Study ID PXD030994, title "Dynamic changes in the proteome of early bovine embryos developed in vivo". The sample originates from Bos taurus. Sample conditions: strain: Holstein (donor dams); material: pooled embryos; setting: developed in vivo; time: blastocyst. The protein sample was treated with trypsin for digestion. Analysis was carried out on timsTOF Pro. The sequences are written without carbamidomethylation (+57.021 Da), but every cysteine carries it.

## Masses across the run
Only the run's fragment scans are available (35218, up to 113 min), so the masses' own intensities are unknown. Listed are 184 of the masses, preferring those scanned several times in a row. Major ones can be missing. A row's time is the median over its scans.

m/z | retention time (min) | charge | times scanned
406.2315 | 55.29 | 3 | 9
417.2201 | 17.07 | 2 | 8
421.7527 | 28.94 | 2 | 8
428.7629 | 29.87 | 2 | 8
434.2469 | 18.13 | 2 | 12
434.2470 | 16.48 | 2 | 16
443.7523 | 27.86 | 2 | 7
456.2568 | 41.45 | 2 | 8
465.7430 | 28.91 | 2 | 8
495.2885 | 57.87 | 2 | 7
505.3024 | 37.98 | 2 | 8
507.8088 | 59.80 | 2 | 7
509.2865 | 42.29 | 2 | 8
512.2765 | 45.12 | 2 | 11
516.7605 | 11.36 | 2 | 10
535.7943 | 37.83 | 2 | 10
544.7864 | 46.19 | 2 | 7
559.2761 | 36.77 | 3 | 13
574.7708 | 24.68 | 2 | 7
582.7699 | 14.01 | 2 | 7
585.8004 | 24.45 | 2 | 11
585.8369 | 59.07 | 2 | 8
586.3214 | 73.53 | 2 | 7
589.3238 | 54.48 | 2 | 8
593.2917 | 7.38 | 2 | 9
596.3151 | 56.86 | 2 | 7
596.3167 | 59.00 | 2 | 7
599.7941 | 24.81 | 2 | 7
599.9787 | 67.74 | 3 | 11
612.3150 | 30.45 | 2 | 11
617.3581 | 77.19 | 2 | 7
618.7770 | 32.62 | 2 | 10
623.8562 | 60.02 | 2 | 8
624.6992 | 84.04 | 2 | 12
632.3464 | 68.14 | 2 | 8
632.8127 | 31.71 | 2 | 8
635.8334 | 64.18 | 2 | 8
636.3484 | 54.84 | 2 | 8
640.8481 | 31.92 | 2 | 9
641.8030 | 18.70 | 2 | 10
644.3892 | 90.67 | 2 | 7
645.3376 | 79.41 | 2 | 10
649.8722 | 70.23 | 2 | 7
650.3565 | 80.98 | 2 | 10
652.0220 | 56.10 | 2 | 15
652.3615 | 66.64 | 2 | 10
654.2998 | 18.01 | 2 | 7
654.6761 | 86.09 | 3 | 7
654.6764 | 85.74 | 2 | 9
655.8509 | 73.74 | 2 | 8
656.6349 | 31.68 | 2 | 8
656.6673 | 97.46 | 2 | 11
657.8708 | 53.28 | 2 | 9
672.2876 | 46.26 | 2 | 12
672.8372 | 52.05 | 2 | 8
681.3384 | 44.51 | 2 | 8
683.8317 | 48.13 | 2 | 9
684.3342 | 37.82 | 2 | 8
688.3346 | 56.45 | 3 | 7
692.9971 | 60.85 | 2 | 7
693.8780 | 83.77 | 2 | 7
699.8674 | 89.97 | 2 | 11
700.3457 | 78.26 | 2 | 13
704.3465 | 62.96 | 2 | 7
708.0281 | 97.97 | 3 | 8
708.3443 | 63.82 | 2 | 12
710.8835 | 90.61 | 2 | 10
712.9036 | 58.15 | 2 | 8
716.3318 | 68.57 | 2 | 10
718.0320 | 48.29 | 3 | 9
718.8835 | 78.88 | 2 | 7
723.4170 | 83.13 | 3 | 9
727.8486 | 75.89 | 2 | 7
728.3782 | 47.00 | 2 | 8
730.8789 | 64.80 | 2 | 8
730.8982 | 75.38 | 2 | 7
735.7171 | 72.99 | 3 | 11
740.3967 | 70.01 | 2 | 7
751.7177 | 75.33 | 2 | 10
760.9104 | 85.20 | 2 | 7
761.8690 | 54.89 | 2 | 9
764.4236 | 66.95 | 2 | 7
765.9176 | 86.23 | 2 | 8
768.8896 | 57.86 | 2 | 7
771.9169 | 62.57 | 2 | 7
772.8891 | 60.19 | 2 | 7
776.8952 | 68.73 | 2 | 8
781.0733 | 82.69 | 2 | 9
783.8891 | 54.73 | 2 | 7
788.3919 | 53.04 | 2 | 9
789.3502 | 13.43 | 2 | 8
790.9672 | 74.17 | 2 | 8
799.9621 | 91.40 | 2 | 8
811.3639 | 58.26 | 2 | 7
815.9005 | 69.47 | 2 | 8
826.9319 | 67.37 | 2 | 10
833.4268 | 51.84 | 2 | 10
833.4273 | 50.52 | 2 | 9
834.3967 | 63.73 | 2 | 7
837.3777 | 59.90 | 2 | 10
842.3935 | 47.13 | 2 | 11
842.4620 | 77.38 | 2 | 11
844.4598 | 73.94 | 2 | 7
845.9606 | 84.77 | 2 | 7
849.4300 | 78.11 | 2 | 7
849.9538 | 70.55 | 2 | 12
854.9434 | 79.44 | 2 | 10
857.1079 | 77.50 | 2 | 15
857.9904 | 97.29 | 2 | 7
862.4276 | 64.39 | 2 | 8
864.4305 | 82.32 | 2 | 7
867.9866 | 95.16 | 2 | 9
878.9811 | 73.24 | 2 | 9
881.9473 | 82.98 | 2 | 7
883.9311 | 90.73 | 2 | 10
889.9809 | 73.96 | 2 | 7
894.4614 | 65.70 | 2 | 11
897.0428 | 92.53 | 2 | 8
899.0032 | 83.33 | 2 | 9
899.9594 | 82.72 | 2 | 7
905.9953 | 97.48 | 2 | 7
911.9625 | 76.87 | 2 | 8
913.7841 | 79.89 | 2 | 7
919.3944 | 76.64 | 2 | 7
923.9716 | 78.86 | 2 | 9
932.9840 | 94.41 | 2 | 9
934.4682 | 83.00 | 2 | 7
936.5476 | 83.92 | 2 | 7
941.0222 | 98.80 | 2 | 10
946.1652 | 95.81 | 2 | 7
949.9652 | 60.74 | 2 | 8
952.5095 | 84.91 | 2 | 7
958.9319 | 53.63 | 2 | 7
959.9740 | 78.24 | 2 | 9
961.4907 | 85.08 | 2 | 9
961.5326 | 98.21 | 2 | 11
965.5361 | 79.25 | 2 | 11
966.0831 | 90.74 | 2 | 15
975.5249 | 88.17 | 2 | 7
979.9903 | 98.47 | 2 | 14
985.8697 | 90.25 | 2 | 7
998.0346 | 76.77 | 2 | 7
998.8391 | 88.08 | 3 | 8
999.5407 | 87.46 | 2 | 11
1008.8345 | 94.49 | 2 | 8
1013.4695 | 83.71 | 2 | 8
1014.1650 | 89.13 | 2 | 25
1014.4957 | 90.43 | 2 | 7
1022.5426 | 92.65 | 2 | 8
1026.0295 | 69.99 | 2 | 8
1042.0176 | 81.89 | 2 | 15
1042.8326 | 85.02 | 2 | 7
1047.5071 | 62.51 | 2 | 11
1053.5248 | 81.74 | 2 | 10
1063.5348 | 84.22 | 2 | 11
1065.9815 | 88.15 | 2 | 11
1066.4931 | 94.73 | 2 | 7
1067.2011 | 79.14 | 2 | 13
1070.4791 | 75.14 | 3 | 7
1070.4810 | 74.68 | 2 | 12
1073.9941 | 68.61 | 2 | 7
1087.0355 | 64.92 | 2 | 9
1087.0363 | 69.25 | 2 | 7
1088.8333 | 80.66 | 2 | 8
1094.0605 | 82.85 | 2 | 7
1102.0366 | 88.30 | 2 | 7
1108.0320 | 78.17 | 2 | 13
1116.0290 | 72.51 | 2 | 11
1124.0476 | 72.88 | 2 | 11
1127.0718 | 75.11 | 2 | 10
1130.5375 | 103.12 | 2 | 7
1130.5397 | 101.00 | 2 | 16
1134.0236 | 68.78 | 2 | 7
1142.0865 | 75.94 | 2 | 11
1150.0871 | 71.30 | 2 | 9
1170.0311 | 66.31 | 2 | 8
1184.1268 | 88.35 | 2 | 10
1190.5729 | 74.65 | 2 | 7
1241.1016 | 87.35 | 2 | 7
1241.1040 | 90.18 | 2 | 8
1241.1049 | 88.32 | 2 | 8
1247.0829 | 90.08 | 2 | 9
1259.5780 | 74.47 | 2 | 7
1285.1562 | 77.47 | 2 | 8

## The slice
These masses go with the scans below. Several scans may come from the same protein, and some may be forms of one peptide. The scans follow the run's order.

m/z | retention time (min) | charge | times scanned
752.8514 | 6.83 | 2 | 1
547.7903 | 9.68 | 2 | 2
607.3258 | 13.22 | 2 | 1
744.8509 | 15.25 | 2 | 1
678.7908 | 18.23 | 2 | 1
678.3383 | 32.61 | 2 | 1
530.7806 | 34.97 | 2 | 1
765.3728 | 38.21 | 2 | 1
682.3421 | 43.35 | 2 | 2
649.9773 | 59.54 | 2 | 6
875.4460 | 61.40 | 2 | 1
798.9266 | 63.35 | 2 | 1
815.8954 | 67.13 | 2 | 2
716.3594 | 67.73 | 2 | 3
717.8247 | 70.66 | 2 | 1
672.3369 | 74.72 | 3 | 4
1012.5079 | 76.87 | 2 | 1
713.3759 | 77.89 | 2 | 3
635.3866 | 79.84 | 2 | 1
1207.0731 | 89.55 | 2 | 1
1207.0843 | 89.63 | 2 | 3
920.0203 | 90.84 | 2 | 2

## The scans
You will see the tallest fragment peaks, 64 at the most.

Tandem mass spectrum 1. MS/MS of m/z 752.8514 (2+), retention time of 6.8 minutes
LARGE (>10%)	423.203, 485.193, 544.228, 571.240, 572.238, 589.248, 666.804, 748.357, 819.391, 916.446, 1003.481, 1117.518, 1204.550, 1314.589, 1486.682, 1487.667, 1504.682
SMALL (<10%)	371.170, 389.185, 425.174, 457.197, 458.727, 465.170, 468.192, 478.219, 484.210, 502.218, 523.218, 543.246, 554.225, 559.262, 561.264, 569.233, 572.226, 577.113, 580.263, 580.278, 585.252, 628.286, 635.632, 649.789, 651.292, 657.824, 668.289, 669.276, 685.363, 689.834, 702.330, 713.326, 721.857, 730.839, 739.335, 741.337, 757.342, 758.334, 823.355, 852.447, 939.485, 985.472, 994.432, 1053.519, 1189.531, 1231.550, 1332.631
Ranked matches: {"TAQSNSPAPASAM[Oxidation]AGK": 0.99}
Interpreted peaks: y10 (916.446), y8 (748.357), precursor (1504.682), y9 (819.391), y13 (1204.550), y11 (1003.481), b6 (589.248), y14++ (666.804), y14-H2O (1314.589), b6-H2O (571.240), b5-NH3 (485.193), y12 (1117.518), y11-H2O (985.472), y10-CH4SO (852.447), y15++ (702.330), b5-H2O (484.210), b6-NH3 (572.226), b8 (757.342), y12-CH4SO (1053.519), b8-H2O (739.335), b5 (502.218), y14 (1332.631), y11-CH4SO (939.485), y6 (580.278), b7-NH3 (669.276), b7-H2O (668.289), y12++ (559.262), b11-H2O (994.432), y10++ (458.727)

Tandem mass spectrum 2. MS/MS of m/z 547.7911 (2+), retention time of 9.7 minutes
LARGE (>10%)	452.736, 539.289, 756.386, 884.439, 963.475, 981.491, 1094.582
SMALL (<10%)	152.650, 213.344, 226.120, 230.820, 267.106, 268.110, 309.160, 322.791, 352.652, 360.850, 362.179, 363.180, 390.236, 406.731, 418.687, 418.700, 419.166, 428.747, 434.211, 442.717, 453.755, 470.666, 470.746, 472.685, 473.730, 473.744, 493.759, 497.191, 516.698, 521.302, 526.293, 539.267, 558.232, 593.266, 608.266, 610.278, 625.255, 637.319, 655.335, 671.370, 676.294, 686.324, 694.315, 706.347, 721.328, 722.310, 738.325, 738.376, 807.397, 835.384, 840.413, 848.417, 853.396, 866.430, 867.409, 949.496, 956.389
Ranked matches: {"LPQTEHELK": 0.99}
Interpreted peaks: y8 (981.491), y6 (756.386), y7 (884.439), y8-H2O (963.475), y4 (526.293), b7 (835.384), y7-H2O (866.430), a7 (807.397), y7-NH3++ (434.211), int TEHE (497.191), b6 (706.347), y5 (655.335), y6-H2O (738.376), y7-NH3 (867.409), int EH (267.106), int PQTEH (593.266), y5-H2O (637.319)

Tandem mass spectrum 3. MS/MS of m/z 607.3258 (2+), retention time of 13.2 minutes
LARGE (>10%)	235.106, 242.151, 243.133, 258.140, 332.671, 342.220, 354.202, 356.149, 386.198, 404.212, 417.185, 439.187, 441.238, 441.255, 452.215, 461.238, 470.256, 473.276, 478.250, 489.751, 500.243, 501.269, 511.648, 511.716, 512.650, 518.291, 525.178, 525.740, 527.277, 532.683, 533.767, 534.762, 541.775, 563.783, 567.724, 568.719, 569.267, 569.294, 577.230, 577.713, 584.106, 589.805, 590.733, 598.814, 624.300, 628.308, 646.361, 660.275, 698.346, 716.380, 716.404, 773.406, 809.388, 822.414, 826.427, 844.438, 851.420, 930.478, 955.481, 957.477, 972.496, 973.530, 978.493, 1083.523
Ranked matches: {"LQQAGAQLEQK": 0.99}
Interpreted peaks: y9 (972.496), y9-NH3 (955.481), y8 (844.438), y7 (773.406), b2 (242.151), y3 (404.212), y3-H2O (386.198), y6 (716.380), b6 (569.294), precursor-NH3++ (598.814), y2-NH3 (258.140), b4 (441.238), y10-H2O++ (541.775), y10-NH3 (1083.523), y9-NH3++ (478.250), y8-H2O (826.427)

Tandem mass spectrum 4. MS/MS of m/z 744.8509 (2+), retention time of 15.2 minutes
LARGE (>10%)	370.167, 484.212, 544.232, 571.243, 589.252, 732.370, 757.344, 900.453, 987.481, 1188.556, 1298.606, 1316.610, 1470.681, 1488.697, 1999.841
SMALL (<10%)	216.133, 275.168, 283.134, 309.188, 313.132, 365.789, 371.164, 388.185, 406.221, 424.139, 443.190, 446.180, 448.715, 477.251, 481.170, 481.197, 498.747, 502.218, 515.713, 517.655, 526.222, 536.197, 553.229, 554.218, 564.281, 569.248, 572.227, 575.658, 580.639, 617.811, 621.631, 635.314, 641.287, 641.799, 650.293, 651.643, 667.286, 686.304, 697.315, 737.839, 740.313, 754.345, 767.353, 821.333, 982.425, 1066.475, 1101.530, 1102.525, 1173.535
Relative to scan 1, this peptide measures about 16.00 Da lighter. Recurring here: scan 1's b5, b6 and b8. Shifted by that mass: that scan's y6 to 564.281, y8 to 732.370, y10 to 900.453, y11 to 987.481, y12 to 1101.530.
Ranked matches: {"TAQSNSPAPASAMAGK": 0.99}
Interpreted peaks: y10 (900.453), y8 (732.370), y11 (987.481), b6 (589.252), y14 (1316.610), precursor (1488.697), b6-H2O (571.243), y14-H2O (1298.606), b5-H2O (484.212), b8 (757.344), y13 (1188.556), b4-H2O (370.167), b8-NH3 (740.313), y7 (635.314), y3 (275.168), b12-NH3 (1066.475), b6-NH3 (572.227), b3-H2O (283.134), y12 (1101.530), y5 (477.251), y6 (564.281), b5 (502.218), y14-NH3++ (650.293), b7 (686.304), b4 (388.185)

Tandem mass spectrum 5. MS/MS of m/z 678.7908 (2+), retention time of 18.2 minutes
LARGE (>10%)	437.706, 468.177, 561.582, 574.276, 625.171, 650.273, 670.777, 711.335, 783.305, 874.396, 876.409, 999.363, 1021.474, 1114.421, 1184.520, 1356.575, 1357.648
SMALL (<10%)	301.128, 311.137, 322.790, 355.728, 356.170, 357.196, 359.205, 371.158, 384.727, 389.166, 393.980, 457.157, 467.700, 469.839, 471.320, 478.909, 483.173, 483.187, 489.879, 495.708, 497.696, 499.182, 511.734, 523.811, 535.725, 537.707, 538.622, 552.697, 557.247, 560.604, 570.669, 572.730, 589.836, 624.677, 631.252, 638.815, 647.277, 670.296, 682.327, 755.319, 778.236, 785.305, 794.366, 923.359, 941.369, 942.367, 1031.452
Ranked matches: {"GDYFYHSENPK": 0.99}
Interpreted peaks: precursor (1356.575), y9 (1184.520), y6 (711.335), y5 (574.276), y7 (874.396), y10++ (650.273), b8 (999.363), y8 (1021.474), y7++ (437.706), b6 (783.305), int HSEN (468.177), y6++ (356.170), b4 (483.187), y5-NH3 (557.247)

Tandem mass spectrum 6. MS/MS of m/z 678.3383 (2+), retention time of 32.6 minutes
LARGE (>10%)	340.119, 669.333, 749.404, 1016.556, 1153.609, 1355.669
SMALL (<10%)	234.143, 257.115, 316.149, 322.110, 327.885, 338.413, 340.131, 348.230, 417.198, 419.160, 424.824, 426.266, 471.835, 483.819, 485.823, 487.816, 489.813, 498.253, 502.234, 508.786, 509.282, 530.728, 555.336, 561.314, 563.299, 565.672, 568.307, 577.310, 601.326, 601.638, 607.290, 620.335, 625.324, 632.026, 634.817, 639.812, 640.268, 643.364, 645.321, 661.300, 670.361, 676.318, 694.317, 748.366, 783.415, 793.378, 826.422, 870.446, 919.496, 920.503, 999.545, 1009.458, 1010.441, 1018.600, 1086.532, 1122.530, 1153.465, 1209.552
Ranked matches: {"SDHPGISVTDLSK": 0.99}
Interpreted peaks: precursor (1355.669), y10 (1016.556), precursor-H2O++ (669.333), y11 (1153.609), y7 (749.404), b3 (340.119), y5 (563.299), y11++ (577.310), b11 (1122.530), y2 (234.143), b10 (1009.458), b8 (793.378), b7 (694.317), b3-H2O (322.110), y9 (919.496), y12++ (634.817), y11-H2O++ (568.307), b12 (1209.552), y10++ (508.786), b4-H2O (419.160), y10-NH3 (999.545), b6 (607.290), int TDLS (417.198), int VTD (316.149), b7-H2O (676.318)

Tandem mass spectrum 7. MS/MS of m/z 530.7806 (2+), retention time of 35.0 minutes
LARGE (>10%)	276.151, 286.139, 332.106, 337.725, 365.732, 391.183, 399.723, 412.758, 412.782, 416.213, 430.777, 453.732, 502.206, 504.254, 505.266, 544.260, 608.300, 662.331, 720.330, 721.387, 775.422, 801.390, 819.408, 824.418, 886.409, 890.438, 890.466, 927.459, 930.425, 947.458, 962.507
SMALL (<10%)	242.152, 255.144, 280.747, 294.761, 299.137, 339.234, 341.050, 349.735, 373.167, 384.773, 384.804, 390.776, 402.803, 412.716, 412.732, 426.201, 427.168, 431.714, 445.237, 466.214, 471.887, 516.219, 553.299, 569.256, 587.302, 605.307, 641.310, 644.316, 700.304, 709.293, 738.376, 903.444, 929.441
Ranked matches: {"LGDLGTIDEK": 0.90}
Interpreted peaks: y9 (947.458), y6 (662.331), y8 (890.438), b3 (286.139), y7 (775.422), y2 (276.151), y9-NH3 (930.425), y3 (391.183), y4 (504.254), y3-H2O (373.167), y5-H2O (587.302), y9-H2O (929.441), y5 (605.307), y6-H2O (644.316)

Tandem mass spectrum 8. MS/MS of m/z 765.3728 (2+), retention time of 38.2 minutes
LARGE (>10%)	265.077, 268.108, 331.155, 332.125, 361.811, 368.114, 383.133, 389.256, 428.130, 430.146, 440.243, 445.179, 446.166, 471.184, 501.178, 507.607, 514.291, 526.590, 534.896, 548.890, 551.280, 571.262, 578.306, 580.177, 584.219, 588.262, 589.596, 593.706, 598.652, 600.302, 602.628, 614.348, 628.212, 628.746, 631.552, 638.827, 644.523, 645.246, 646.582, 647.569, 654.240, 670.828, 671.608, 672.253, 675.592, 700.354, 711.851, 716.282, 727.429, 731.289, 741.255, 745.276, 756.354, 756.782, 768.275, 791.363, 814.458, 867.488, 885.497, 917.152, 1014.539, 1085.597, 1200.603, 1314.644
Ranked matches: {"NTNDAEASLPEIQK": 0.99}
Interpreted peaks: y5 (614.348), y8 (885.497), y9 (1014.539), y6 (727.429), y7 (814.458), b6-NH3 (628.212), precursor-H2O++ (756.354), b7 (716.282), y12 (1314.644), y11 (1200.603), b6 (645.246), y8-H2O (867.488)

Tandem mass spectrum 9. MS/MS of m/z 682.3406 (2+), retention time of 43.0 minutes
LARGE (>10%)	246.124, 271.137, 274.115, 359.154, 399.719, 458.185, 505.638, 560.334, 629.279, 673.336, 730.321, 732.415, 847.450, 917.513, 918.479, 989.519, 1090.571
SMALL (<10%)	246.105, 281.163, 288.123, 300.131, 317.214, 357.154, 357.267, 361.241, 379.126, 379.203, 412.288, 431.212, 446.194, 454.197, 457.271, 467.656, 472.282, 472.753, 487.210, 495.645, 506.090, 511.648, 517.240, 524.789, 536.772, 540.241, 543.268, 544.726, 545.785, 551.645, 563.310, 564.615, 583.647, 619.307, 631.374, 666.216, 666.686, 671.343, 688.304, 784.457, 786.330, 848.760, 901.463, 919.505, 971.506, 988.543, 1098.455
Ranked matches: {"SWTAADTAAQITK": 0.98}
Interpreted peaks: y9 (918.479), y10 (989.519), y11 (1090.571), y8 (847.450), y7 (732.415), precursor-H2O++ (673.336), b2 (274.115), int TAAD (359.154), a2 (246.124), y5 (560.334), int AAQ (271.137), b3-H2O (357.154), y10-H2O (971.506), b8-H2O (786.330), y11-H2O++ (536.772), y11++ (545.785), b4 (446.194), y6 (631.374), y3 (361.241), y4-NH3 (472.282), y9-NH3 (901.463), b5 (517.240)

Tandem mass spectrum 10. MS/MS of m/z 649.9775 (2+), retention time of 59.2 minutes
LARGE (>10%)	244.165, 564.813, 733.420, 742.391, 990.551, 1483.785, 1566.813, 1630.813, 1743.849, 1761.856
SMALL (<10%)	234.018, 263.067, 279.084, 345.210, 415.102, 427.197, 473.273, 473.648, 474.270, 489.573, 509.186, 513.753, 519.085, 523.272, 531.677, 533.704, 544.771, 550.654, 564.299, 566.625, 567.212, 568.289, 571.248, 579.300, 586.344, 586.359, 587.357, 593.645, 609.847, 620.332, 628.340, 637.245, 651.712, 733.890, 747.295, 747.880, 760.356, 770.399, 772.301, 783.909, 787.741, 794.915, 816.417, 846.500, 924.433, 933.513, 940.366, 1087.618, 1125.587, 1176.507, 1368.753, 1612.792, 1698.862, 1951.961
Ranked matches: unidentified

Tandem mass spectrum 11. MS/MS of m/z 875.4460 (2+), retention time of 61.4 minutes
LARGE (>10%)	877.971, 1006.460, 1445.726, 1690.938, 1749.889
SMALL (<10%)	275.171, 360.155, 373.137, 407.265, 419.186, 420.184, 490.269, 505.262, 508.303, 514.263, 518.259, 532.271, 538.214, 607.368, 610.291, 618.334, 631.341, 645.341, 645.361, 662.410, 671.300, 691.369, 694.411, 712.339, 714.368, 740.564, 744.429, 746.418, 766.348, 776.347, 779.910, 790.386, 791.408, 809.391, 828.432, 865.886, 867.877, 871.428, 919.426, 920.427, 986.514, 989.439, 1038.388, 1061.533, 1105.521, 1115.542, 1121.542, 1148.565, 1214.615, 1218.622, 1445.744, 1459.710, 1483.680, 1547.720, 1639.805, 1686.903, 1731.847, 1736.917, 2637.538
Ranked matches: {"LLSAM[Oxidation]LVSEGDLTEQK": 0.99}
Interpreted peaks: y9 (1006.460), precursor (1749.889), y11 (1218.622), b7 (744.429), y10 (1105.521), b5 (532.271), y7 (790.386), b6 (645.361), y4 (505.262), b5-H2O (514.263), y14-CH4SO (1459.710), y5 (618.334), y9-NH3 (989.439), y2 (275.171), y8 (919.426)

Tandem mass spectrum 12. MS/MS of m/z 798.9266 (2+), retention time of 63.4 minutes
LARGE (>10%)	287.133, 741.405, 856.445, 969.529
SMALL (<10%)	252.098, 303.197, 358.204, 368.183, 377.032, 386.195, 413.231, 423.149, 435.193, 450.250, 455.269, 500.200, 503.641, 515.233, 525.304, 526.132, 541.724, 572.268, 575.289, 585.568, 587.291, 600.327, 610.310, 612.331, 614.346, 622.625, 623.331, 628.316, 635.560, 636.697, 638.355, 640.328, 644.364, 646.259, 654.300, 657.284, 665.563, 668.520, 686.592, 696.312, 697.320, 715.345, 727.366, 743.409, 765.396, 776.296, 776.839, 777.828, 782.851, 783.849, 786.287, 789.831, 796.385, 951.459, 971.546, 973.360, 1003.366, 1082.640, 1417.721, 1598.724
Ranked matches: {"SQAVELLPDGAANLAK": 0.90}
Interpreted peaks: y9 (856.445), b3 (287.133), y10 (969.529), b7 (741.405), b6 (628.316), a4 (358.204), b5 (515.233), a6 (600.327), y7 (644.364), b6-H2O (610.310), b4 (386.195), b4-H2O (368.183)

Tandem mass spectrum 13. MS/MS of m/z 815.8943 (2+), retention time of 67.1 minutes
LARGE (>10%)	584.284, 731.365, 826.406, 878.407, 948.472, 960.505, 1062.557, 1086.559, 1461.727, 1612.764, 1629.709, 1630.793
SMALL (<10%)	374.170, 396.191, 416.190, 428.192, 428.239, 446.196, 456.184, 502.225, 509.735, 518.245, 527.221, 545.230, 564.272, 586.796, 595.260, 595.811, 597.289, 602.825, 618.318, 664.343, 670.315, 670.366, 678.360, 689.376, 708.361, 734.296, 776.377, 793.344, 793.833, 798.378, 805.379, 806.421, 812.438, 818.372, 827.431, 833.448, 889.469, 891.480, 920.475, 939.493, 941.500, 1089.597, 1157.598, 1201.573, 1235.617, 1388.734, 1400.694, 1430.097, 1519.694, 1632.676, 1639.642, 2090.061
Ranked matches: {"ETGWAFLELHTNGR": 0.90}
Interpreted peaks: y7 (826.406), y9 (1086.559), y5 (584.284), y12 (1400.694), b5-H2O (527.221), y10 (1157.598), b4-H2O (456.184), y8 (939.493), b5 (545.230), b7 (805.379)

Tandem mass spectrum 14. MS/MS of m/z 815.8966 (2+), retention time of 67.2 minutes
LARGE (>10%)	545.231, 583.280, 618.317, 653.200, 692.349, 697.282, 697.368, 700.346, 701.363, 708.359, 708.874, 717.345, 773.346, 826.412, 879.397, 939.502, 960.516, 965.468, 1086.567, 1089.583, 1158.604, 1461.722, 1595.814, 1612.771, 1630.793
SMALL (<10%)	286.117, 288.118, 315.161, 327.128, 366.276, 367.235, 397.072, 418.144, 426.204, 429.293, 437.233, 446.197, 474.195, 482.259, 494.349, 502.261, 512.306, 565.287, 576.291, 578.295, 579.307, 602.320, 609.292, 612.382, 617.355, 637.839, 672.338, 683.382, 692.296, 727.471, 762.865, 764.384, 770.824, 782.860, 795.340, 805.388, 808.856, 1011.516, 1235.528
The same precursor as scan 13 and at about the same time. Recurring here: that scan's b5, b7, y7, y8 and y9.
Ranked matches: {"ETGWAFLELHTNGR": 0.99}
Interpreted peaks: precursor (1630.793), y6 (697.368), y8 (939.502), y7 (826.412), b5 (545.231), y9 (1086.567), b12++ (700.346), y12-NH3++ (692.349), b7 (805.388), b6 (692.296), b4 (474.195), b3 (288.118), y10++ (579.307), y11++ (672.338)

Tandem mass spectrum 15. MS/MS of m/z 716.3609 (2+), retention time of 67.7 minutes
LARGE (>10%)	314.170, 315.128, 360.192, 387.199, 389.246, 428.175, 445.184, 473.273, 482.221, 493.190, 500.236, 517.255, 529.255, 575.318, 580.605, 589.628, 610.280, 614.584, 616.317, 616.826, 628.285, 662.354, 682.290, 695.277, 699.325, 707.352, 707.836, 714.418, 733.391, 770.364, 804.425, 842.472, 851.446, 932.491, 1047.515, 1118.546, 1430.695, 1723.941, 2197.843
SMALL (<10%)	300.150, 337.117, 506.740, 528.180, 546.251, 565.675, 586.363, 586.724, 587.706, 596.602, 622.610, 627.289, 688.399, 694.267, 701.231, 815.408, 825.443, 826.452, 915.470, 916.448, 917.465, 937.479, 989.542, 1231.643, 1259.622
Ranked matches: {"AELADQAASWLTR": 0.99}
Interpreted peaks: y6 (733.391), y7 (804.425), y10 (1118.546), y9 (1047.515), y5 (662.354), b3 (314.170), y8 (932.491), b7 (699.325), b5 (500.236), y3 (389.246), b6 (628.285), y11++ (616.317), b8 (770.364), precursor-H2O++ (707.352), int SWL (387.199), b5-H2O (482.221), b7-NH3 (682.290), precursor-NH3++ (707.836), y4 (575.318), int ADQ (315.128), b6-H2O (610.280), y8-NH3 (915.470), y11 (1231.643), int LAD (300.150)

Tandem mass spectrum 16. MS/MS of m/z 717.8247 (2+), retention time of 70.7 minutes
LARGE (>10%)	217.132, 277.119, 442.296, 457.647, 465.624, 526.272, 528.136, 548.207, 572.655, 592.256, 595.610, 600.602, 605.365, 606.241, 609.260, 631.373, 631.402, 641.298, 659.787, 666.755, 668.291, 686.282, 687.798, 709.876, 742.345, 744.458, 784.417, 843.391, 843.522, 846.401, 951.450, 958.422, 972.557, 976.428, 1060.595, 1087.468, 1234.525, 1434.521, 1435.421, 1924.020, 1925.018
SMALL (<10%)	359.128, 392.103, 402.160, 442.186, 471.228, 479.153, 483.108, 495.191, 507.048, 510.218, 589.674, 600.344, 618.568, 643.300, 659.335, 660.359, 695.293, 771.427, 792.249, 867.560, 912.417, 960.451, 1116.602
Ranked matches: {"VTFEDTTDFFGR": 0.99}
Interpreted peaks: y9 (1087.468), y10 (1234.525), y8 (958.422), y4 (526.272), y6 (742.345), y7 (843.391), y5 (641.298), y10-NH3++ (609.260), b5 (592.256), y11++ (668.291)

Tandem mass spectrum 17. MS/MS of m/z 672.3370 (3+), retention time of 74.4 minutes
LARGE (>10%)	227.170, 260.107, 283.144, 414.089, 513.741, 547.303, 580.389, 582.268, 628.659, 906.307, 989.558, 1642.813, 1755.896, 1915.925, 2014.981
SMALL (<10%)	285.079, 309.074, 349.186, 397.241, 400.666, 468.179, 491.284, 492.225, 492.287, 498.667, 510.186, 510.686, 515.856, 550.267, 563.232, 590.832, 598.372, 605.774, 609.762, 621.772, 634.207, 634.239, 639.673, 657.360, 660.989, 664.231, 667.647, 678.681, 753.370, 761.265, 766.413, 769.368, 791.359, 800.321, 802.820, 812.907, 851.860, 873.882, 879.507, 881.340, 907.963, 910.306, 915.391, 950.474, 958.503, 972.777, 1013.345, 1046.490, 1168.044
Ranked matches: {"VCINSEHSVDTLLETLGK": 0.90}
Interpreted peaks: y16 (1755.896), y17 (1915.925), y15 (1642.813), b2 (260.107), b9++ (513.741), y9 (989.558), y5 (547.303), int NSEH (468.179), b11++ (621.772), y15-H2O++ (812.907)

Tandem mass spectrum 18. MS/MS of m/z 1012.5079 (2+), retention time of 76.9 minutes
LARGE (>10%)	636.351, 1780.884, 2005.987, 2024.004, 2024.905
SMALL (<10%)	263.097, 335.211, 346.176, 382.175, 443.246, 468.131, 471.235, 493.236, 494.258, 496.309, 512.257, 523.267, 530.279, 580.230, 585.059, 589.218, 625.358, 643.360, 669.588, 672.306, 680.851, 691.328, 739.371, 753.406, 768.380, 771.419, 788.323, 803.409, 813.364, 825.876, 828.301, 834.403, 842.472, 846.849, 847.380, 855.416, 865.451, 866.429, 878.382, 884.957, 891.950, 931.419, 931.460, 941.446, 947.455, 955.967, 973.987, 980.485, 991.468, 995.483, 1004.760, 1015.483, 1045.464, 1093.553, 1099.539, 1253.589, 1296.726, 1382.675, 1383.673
Ranked matches: {"LELSSLQCLNETLTSSTK": 0.99}
Interpreted peaks: precursor (2024.004), y6 (636.351), y9 (980.485), y10 (1093.553), b7 (771.419), b4 (443.246), b7-H2O (753.406), b6 (643.360), y5 (523.267), y11 (1253.589), b6-H2O (625.358), y17-NH3++ (947.455), y12++ (691.328), y17++ (955.967), b8 (931.460), y8 (866.429), b5 (530.279)

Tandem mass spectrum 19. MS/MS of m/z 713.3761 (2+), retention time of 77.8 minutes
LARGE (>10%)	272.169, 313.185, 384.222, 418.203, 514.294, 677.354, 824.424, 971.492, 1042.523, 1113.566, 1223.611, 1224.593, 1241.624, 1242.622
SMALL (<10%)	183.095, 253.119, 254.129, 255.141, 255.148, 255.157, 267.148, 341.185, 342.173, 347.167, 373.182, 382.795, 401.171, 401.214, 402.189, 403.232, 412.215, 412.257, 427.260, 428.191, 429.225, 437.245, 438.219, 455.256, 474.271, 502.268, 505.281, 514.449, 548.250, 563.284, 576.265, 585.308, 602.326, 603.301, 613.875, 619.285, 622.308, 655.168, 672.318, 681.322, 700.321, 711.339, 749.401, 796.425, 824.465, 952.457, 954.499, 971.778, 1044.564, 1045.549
Ranked matches: {"AIQAAFFYLEPR": 0.99}
Interpreted peaks: y7 (971.492), y9 (1113.566), y6 (824.424), y5 (677.354), y8 (1042.523), y10-H2O (1223.611), b4 (384.222), b3 (313.185), y4 (514.294), y10 M+1 (1242.622), y10 (1241.624), y2 (272.169), int QAAF (418.203), y10-NH3 (1224.593), a5 (427.260), b6 (602.326), b7 (749.401), y3 (401.214), y2-NH3 (255.141), b5 (455.256), b5-H2O (437.245)

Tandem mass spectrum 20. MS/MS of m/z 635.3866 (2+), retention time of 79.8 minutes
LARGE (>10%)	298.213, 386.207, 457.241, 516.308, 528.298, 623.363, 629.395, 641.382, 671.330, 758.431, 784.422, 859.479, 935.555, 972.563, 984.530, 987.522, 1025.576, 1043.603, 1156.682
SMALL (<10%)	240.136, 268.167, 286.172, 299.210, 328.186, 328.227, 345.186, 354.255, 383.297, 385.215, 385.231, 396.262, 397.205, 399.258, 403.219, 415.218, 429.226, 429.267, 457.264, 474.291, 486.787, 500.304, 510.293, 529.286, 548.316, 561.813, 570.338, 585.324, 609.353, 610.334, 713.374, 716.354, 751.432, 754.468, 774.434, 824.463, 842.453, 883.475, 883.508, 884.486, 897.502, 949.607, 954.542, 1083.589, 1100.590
Ranked matches: {"LLAITELLQQK": 0.99}
Interpreted peaks: y7 (859.479), y9 (1043.603), y8 (972.563), b6 (641.382), y6 (758.431), y4 (516.308), y3-NH3 (386.207), y10 (1156.682), y9-H2O (1025.576), b6-H2O (623.363), y5 (629.395), b3 (298.213), int AITE (415.218), y8-H2O (954.542), int ITEL (457.264), y7-NH3 (842.453), y10-NH3++ (570.338), y3 (403.219), y8++ (486.787), y3-H2O (385.215), b7 (754.468), int LAIT (399.258)
Likely co-fragmented peptide: SVVTVIDVFYK (2+, m/z 635.35): b3 (286.172), y3 (457.241), y5 (671.330), y6 (784.422), y8 (984.530)

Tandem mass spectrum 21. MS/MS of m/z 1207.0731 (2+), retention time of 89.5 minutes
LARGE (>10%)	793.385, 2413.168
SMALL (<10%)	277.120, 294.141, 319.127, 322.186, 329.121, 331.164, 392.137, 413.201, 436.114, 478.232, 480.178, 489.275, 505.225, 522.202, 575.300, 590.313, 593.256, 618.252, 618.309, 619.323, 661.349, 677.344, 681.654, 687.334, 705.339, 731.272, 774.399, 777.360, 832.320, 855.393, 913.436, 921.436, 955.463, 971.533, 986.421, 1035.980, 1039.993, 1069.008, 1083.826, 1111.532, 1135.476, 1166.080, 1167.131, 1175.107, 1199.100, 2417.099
Ranked matches: {"FEDLLSPVEYDALQSPSEAFR": 0.90}
Interpreted peaks: y7 (793.385), b6 (705.339), y8 (921.436), b6-H2O (687.334), a5 (590.313), b5 (618.309), b4 (505.225), b2 (277.120), a6 (677.344), y19++ (1069.008), y2 (322.186), b3 (392.137)

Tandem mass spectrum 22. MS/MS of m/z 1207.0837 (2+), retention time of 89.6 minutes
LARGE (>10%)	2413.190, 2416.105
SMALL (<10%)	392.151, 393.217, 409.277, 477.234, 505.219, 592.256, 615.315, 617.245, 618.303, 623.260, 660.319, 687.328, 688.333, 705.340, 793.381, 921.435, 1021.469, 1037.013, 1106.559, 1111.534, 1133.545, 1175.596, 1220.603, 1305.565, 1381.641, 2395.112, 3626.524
Same precursor as scan 21 and at about the same time. The peaks in common include scan 21's b5, b6, y7 and y8.
Ranked matches: {"FEDLLSPVEYDALQSPSEAFR": 0.90}
Interpreted peaks: b6 (705.340), b5 (618.303), y8 (921.435), y20++ (1133.545), b3 (392.151), y7 (793.381), y6-H2O (688.333), b6-H2O (687.328), y11 (1220.603)

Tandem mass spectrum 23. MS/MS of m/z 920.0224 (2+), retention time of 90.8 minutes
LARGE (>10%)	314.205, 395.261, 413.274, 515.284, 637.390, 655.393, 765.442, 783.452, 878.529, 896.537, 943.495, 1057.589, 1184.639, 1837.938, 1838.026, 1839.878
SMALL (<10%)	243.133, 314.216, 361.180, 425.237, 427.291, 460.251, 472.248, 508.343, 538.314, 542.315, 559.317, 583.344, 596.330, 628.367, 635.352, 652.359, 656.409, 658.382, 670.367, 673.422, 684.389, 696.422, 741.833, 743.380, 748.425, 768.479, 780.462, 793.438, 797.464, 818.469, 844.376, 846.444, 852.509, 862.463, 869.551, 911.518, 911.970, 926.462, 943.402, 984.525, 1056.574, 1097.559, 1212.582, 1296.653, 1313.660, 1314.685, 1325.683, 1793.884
Ranked matches: {"VLTVLEQIPGMVVVADR": 0.99}
Interpreted peaks: y9 (943.495), b7 (783.452), b8 (896.537), b6 (655.393), y11 (1184.639), b4-H2O (395.261), b6-H2O (637.390), b4 (413.274), b8-H2O (878.529), b3 (314.205), b7-H2O (765.442), y6 (658.382), y8 (846.444), y10 (1056.574), y5 (559.317), int LTVL (427.291), b5-H2O (508.343), y12 (1313.660), y3 (361.180), int LE (243.133), y12-NH3 (1296.653), y4 (460.251), y9-NH3 (926.462), precursor-NH3++ (911.518), y9++ (472.248)

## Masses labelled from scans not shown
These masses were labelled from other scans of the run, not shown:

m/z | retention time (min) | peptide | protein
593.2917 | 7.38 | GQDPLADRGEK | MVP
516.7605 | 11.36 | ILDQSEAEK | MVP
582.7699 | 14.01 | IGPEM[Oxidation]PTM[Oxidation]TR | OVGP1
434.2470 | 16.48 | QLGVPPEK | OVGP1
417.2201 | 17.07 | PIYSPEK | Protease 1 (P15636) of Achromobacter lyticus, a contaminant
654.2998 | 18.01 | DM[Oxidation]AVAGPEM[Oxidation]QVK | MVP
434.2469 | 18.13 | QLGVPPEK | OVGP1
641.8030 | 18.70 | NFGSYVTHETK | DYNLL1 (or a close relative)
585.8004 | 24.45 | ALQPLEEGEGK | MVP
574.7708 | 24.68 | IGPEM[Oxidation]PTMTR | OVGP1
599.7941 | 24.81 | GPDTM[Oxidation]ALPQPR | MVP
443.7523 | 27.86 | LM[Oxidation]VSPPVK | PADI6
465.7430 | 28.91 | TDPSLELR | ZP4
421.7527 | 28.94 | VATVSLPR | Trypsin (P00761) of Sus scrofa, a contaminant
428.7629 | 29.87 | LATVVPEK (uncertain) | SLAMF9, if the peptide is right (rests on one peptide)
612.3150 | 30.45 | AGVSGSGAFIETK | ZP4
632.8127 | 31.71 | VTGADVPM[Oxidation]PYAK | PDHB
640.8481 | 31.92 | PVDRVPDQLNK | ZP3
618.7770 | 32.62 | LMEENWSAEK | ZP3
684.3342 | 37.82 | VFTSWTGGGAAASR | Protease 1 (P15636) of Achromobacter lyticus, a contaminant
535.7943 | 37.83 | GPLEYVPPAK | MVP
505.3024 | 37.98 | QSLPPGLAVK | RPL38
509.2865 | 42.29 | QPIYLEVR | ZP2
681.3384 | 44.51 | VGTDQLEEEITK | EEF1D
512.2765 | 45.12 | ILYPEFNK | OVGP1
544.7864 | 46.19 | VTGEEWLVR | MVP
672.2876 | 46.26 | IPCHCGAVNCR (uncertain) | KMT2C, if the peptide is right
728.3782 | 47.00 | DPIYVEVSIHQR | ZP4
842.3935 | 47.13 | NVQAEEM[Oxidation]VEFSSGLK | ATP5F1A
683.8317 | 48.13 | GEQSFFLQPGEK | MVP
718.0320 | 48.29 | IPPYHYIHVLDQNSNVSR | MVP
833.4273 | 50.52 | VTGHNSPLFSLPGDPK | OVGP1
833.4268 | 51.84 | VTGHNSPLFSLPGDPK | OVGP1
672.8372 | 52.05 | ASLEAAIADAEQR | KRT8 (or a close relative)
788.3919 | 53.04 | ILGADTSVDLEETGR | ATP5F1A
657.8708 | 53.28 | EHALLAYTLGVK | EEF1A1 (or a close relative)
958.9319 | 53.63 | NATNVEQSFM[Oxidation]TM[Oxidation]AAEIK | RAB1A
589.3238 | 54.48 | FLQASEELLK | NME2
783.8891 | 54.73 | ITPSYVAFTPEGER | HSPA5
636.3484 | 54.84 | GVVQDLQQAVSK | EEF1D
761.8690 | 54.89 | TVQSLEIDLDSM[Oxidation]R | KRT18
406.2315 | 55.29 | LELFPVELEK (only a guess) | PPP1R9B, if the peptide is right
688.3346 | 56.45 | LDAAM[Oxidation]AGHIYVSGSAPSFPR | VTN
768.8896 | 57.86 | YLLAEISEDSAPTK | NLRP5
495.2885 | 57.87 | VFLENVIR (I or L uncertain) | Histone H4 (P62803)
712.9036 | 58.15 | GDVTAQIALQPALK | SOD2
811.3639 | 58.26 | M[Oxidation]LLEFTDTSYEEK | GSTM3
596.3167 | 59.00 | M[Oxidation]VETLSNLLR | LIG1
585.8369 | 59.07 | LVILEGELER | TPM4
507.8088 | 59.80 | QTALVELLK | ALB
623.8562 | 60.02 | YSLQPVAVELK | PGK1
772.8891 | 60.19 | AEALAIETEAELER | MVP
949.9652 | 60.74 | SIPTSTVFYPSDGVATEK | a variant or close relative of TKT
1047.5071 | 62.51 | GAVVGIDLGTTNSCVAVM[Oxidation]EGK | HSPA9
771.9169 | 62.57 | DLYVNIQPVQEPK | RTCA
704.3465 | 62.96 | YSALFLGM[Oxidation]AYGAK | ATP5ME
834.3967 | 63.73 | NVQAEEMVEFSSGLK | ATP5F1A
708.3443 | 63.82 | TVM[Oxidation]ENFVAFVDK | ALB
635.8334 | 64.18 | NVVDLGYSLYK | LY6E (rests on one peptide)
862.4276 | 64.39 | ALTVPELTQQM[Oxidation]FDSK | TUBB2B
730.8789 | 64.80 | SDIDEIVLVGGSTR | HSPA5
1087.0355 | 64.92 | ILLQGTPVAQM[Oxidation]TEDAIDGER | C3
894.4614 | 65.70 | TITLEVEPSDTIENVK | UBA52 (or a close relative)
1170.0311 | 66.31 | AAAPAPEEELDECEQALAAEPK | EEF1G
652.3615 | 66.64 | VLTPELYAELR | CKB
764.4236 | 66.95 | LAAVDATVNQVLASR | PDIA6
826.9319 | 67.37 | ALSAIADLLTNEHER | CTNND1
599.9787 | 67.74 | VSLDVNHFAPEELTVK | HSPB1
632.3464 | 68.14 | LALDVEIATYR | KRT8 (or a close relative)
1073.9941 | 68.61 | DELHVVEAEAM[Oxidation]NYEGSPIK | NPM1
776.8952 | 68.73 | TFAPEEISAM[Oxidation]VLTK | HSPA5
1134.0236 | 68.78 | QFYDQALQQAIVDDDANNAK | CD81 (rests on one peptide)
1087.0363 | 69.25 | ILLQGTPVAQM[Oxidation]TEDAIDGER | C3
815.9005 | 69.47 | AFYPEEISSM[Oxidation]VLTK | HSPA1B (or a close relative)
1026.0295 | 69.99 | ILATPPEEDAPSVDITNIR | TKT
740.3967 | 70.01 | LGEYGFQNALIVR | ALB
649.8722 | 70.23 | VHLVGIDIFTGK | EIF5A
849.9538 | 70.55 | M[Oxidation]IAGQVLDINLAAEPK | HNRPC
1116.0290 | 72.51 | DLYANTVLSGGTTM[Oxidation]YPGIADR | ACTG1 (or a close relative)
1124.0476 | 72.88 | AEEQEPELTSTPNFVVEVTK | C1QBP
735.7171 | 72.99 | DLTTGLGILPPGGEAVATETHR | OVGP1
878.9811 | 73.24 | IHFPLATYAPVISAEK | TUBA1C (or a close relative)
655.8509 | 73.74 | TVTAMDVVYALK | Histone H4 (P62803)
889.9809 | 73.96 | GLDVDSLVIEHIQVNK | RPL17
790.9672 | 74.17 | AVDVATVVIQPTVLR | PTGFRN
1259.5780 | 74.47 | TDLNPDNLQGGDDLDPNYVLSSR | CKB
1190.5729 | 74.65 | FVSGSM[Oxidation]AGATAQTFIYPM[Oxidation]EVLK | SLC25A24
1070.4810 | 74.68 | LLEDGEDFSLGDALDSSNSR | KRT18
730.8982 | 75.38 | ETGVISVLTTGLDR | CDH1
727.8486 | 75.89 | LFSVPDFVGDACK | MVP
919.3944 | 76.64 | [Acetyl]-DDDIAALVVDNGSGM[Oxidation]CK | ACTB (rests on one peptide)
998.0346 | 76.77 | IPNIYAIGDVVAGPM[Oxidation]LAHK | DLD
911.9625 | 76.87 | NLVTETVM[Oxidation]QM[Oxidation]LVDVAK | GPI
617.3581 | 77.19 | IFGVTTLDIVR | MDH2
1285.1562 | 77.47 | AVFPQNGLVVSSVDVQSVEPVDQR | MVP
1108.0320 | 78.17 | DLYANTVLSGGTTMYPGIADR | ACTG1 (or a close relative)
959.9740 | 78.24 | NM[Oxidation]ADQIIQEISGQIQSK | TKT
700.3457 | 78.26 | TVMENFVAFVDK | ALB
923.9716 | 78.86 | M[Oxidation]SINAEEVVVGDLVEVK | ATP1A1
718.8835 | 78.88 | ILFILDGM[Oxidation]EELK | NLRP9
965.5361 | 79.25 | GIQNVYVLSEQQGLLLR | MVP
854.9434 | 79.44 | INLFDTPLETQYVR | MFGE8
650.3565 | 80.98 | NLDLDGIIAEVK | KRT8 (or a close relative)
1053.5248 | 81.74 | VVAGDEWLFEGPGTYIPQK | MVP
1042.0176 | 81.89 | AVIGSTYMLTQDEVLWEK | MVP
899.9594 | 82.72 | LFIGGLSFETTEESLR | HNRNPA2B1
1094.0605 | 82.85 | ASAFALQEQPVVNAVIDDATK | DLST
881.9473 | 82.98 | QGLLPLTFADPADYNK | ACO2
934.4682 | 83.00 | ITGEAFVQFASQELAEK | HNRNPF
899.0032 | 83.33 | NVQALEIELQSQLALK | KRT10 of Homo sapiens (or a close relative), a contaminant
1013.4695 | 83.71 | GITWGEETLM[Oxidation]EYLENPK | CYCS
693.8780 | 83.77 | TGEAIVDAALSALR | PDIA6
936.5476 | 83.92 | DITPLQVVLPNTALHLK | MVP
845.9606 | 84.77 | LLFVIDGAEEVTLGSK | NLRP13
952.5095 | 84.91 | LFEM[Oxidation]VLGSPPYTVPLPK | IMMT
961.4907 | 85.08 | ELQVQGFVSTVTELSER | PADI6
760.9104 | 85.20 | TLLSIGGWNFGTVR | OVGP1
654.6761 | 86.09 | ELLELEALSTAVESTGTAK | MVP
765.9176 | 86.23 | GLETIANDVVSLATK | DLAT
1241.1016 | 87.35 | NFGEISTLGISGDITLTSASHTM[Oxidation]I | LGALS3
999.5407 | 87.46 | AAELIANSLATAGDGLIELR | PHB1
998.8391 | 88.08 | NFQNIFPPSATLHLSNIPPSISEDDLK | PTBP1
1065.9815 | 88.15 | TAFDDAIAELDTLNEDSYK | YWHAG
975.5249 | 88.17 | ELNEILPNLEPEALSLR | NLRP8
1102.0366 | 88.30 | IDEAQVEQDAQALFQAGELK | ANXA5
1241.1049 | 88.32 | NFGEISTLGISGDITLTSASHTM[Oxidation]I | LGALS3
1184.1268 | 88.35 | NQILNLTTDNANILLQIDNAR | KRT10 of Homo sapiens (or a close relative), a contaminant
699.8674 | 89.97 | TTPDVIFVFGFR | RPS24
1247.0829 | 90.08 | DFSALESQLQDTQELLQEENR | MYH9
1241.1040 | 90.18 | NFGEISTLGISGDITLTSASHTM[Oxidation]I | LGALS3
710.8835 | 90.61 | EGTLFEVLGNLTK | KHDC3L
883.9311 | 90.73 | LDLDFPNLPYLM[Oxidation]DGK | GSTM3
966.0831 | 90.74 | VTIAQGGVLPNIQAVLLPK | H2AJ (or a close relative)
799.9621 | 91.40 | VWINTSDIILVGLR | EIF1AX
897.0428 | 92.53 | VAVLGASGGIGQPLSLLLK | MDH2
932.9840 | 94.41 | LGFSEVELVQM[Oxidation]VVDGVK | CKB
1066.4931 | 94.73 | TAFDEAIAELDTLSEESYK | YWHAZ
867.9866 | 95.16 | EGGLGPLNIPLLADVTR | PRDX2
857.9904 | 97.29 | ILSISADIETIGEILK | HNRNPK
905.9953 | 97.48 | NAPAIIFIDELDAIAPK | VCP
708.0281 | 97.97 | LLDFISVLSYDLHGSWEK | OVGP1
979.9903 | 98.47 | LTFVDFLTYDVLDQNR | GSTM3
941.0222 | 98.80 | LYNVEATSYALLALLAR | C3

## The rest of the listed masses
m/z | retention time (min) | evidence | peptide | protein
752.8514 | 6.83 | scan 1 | TAQSNSPAPASAM[Oxidation]AGK | VAPB
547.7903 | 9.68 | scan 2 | LPQTEHELK | SMC4
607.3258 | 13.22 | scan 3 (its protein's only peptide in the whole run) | LQQAGAQLEQK | UPF0449 protein C19orf25 homolog (Q1LZF3) (rests on one peptide)
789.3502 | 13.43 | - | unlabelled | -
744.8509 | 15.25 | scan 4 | TAQSNSPAPASAMAGK | VAPB
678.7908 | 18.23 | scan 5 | GDYFYHSENPK | TMEM43
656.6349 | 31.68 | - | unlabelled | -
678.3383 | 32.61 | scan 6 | SDHPGISVTDLSK | SSRP1
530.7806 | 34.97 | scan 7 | LGDLGTIDEK | SMC4
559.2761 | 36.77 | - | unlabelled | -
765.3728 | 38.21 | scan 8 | NTNDAEASLPEIQK | SMC4
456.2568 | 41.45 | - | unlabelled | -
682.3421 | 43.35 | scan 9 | SWTAADTAAQITK | MHC class I antigen (O77973)
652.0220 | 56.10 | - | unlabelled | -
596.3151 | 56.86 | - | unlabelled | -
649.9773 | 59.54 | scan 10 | unlabelled | -
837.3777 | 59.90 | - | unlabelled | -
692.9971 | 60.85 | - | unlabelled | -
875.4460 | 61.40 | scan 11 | LLSAM[Oxidation]LVSEGDLTEQK | PDS5A
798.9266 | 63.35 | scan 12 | SQAVELLPDGAANLAK | CCDC22
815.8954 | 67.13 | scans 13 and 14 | ETGWAFLELHTNGR | PLBD2
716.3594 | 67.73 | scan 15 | AELADQAASWLTR | C4
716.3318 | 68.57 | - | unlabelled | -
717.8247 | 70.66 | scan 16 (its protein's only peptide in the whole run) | VTFEDTTDFFGR | NR2C2AP (rests on one peptide)
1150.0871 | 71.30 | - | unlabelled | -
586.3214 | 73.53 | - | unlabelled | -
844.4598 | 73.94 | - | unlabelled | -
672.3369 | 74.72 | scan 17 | VCINSEHSVDTLLETLGK | ATOX1
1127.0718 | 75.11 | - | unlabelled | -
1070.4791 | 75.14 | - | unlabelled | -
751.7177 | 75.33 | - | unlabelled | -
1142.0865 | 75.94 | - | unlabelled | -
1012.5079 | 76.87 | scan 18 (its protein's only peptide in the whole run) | LELSSLQCLNETLTSSTK | DNAJC2 (rests on one peptide)
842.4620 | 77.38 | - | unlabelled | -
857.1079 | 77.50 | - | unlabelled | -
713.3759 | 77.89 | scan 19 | AIQAAFFYLEPR | ORM1
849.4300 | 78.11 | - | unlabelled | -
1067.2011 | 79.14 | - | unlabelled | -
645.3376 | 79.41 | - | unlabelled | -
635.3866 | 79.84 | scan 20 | LLAITELLQQK | RASA1
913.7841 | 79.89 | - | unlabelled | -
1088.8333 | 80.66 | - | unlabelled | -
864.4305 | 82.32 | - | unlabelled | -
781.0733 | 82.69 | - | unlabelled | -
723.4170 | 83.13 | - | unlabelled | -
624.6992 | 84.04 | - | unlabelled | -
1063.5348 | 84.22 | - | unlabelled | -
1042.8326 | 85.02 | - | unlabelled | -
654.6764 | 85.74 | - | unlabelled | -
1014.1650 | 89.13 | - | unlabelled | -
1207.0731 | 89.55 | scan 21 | FEDLLSPVEYDALQSPSEAFR | POLR1E
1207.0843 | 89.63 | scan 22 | FEDLLSPVEYDALQSPSEAFR | POLR1E
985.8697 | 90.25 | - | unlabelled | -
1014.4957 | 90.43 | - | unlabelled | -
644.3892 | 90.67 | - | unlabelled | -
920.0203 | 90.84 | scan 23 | VLTVLEQIPGMVVVADR | PLBD2
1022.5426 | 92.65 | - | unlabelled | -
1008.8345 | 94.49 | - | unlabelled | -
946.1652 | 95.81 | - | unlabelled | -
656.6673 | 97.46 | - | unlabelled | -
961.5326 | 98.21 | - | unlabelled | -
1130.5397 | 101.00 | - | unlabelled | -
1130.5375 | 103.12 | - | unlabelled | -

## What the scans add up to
- Scans 2, 7 and 8: 3 peptides of Structural maintenance of chromosomes protein (SMC4, E1BMZ9). These scans cover residues 548-556, 619-628 and 975-988 of its 1288 residues.
- Scans 13, 14 and 23: 2 peptides of Putative phospholipase B-like 2 (PLBD2, Q2KIY5). These scans cover residues 95-108 and 397-413 of its 589 residues.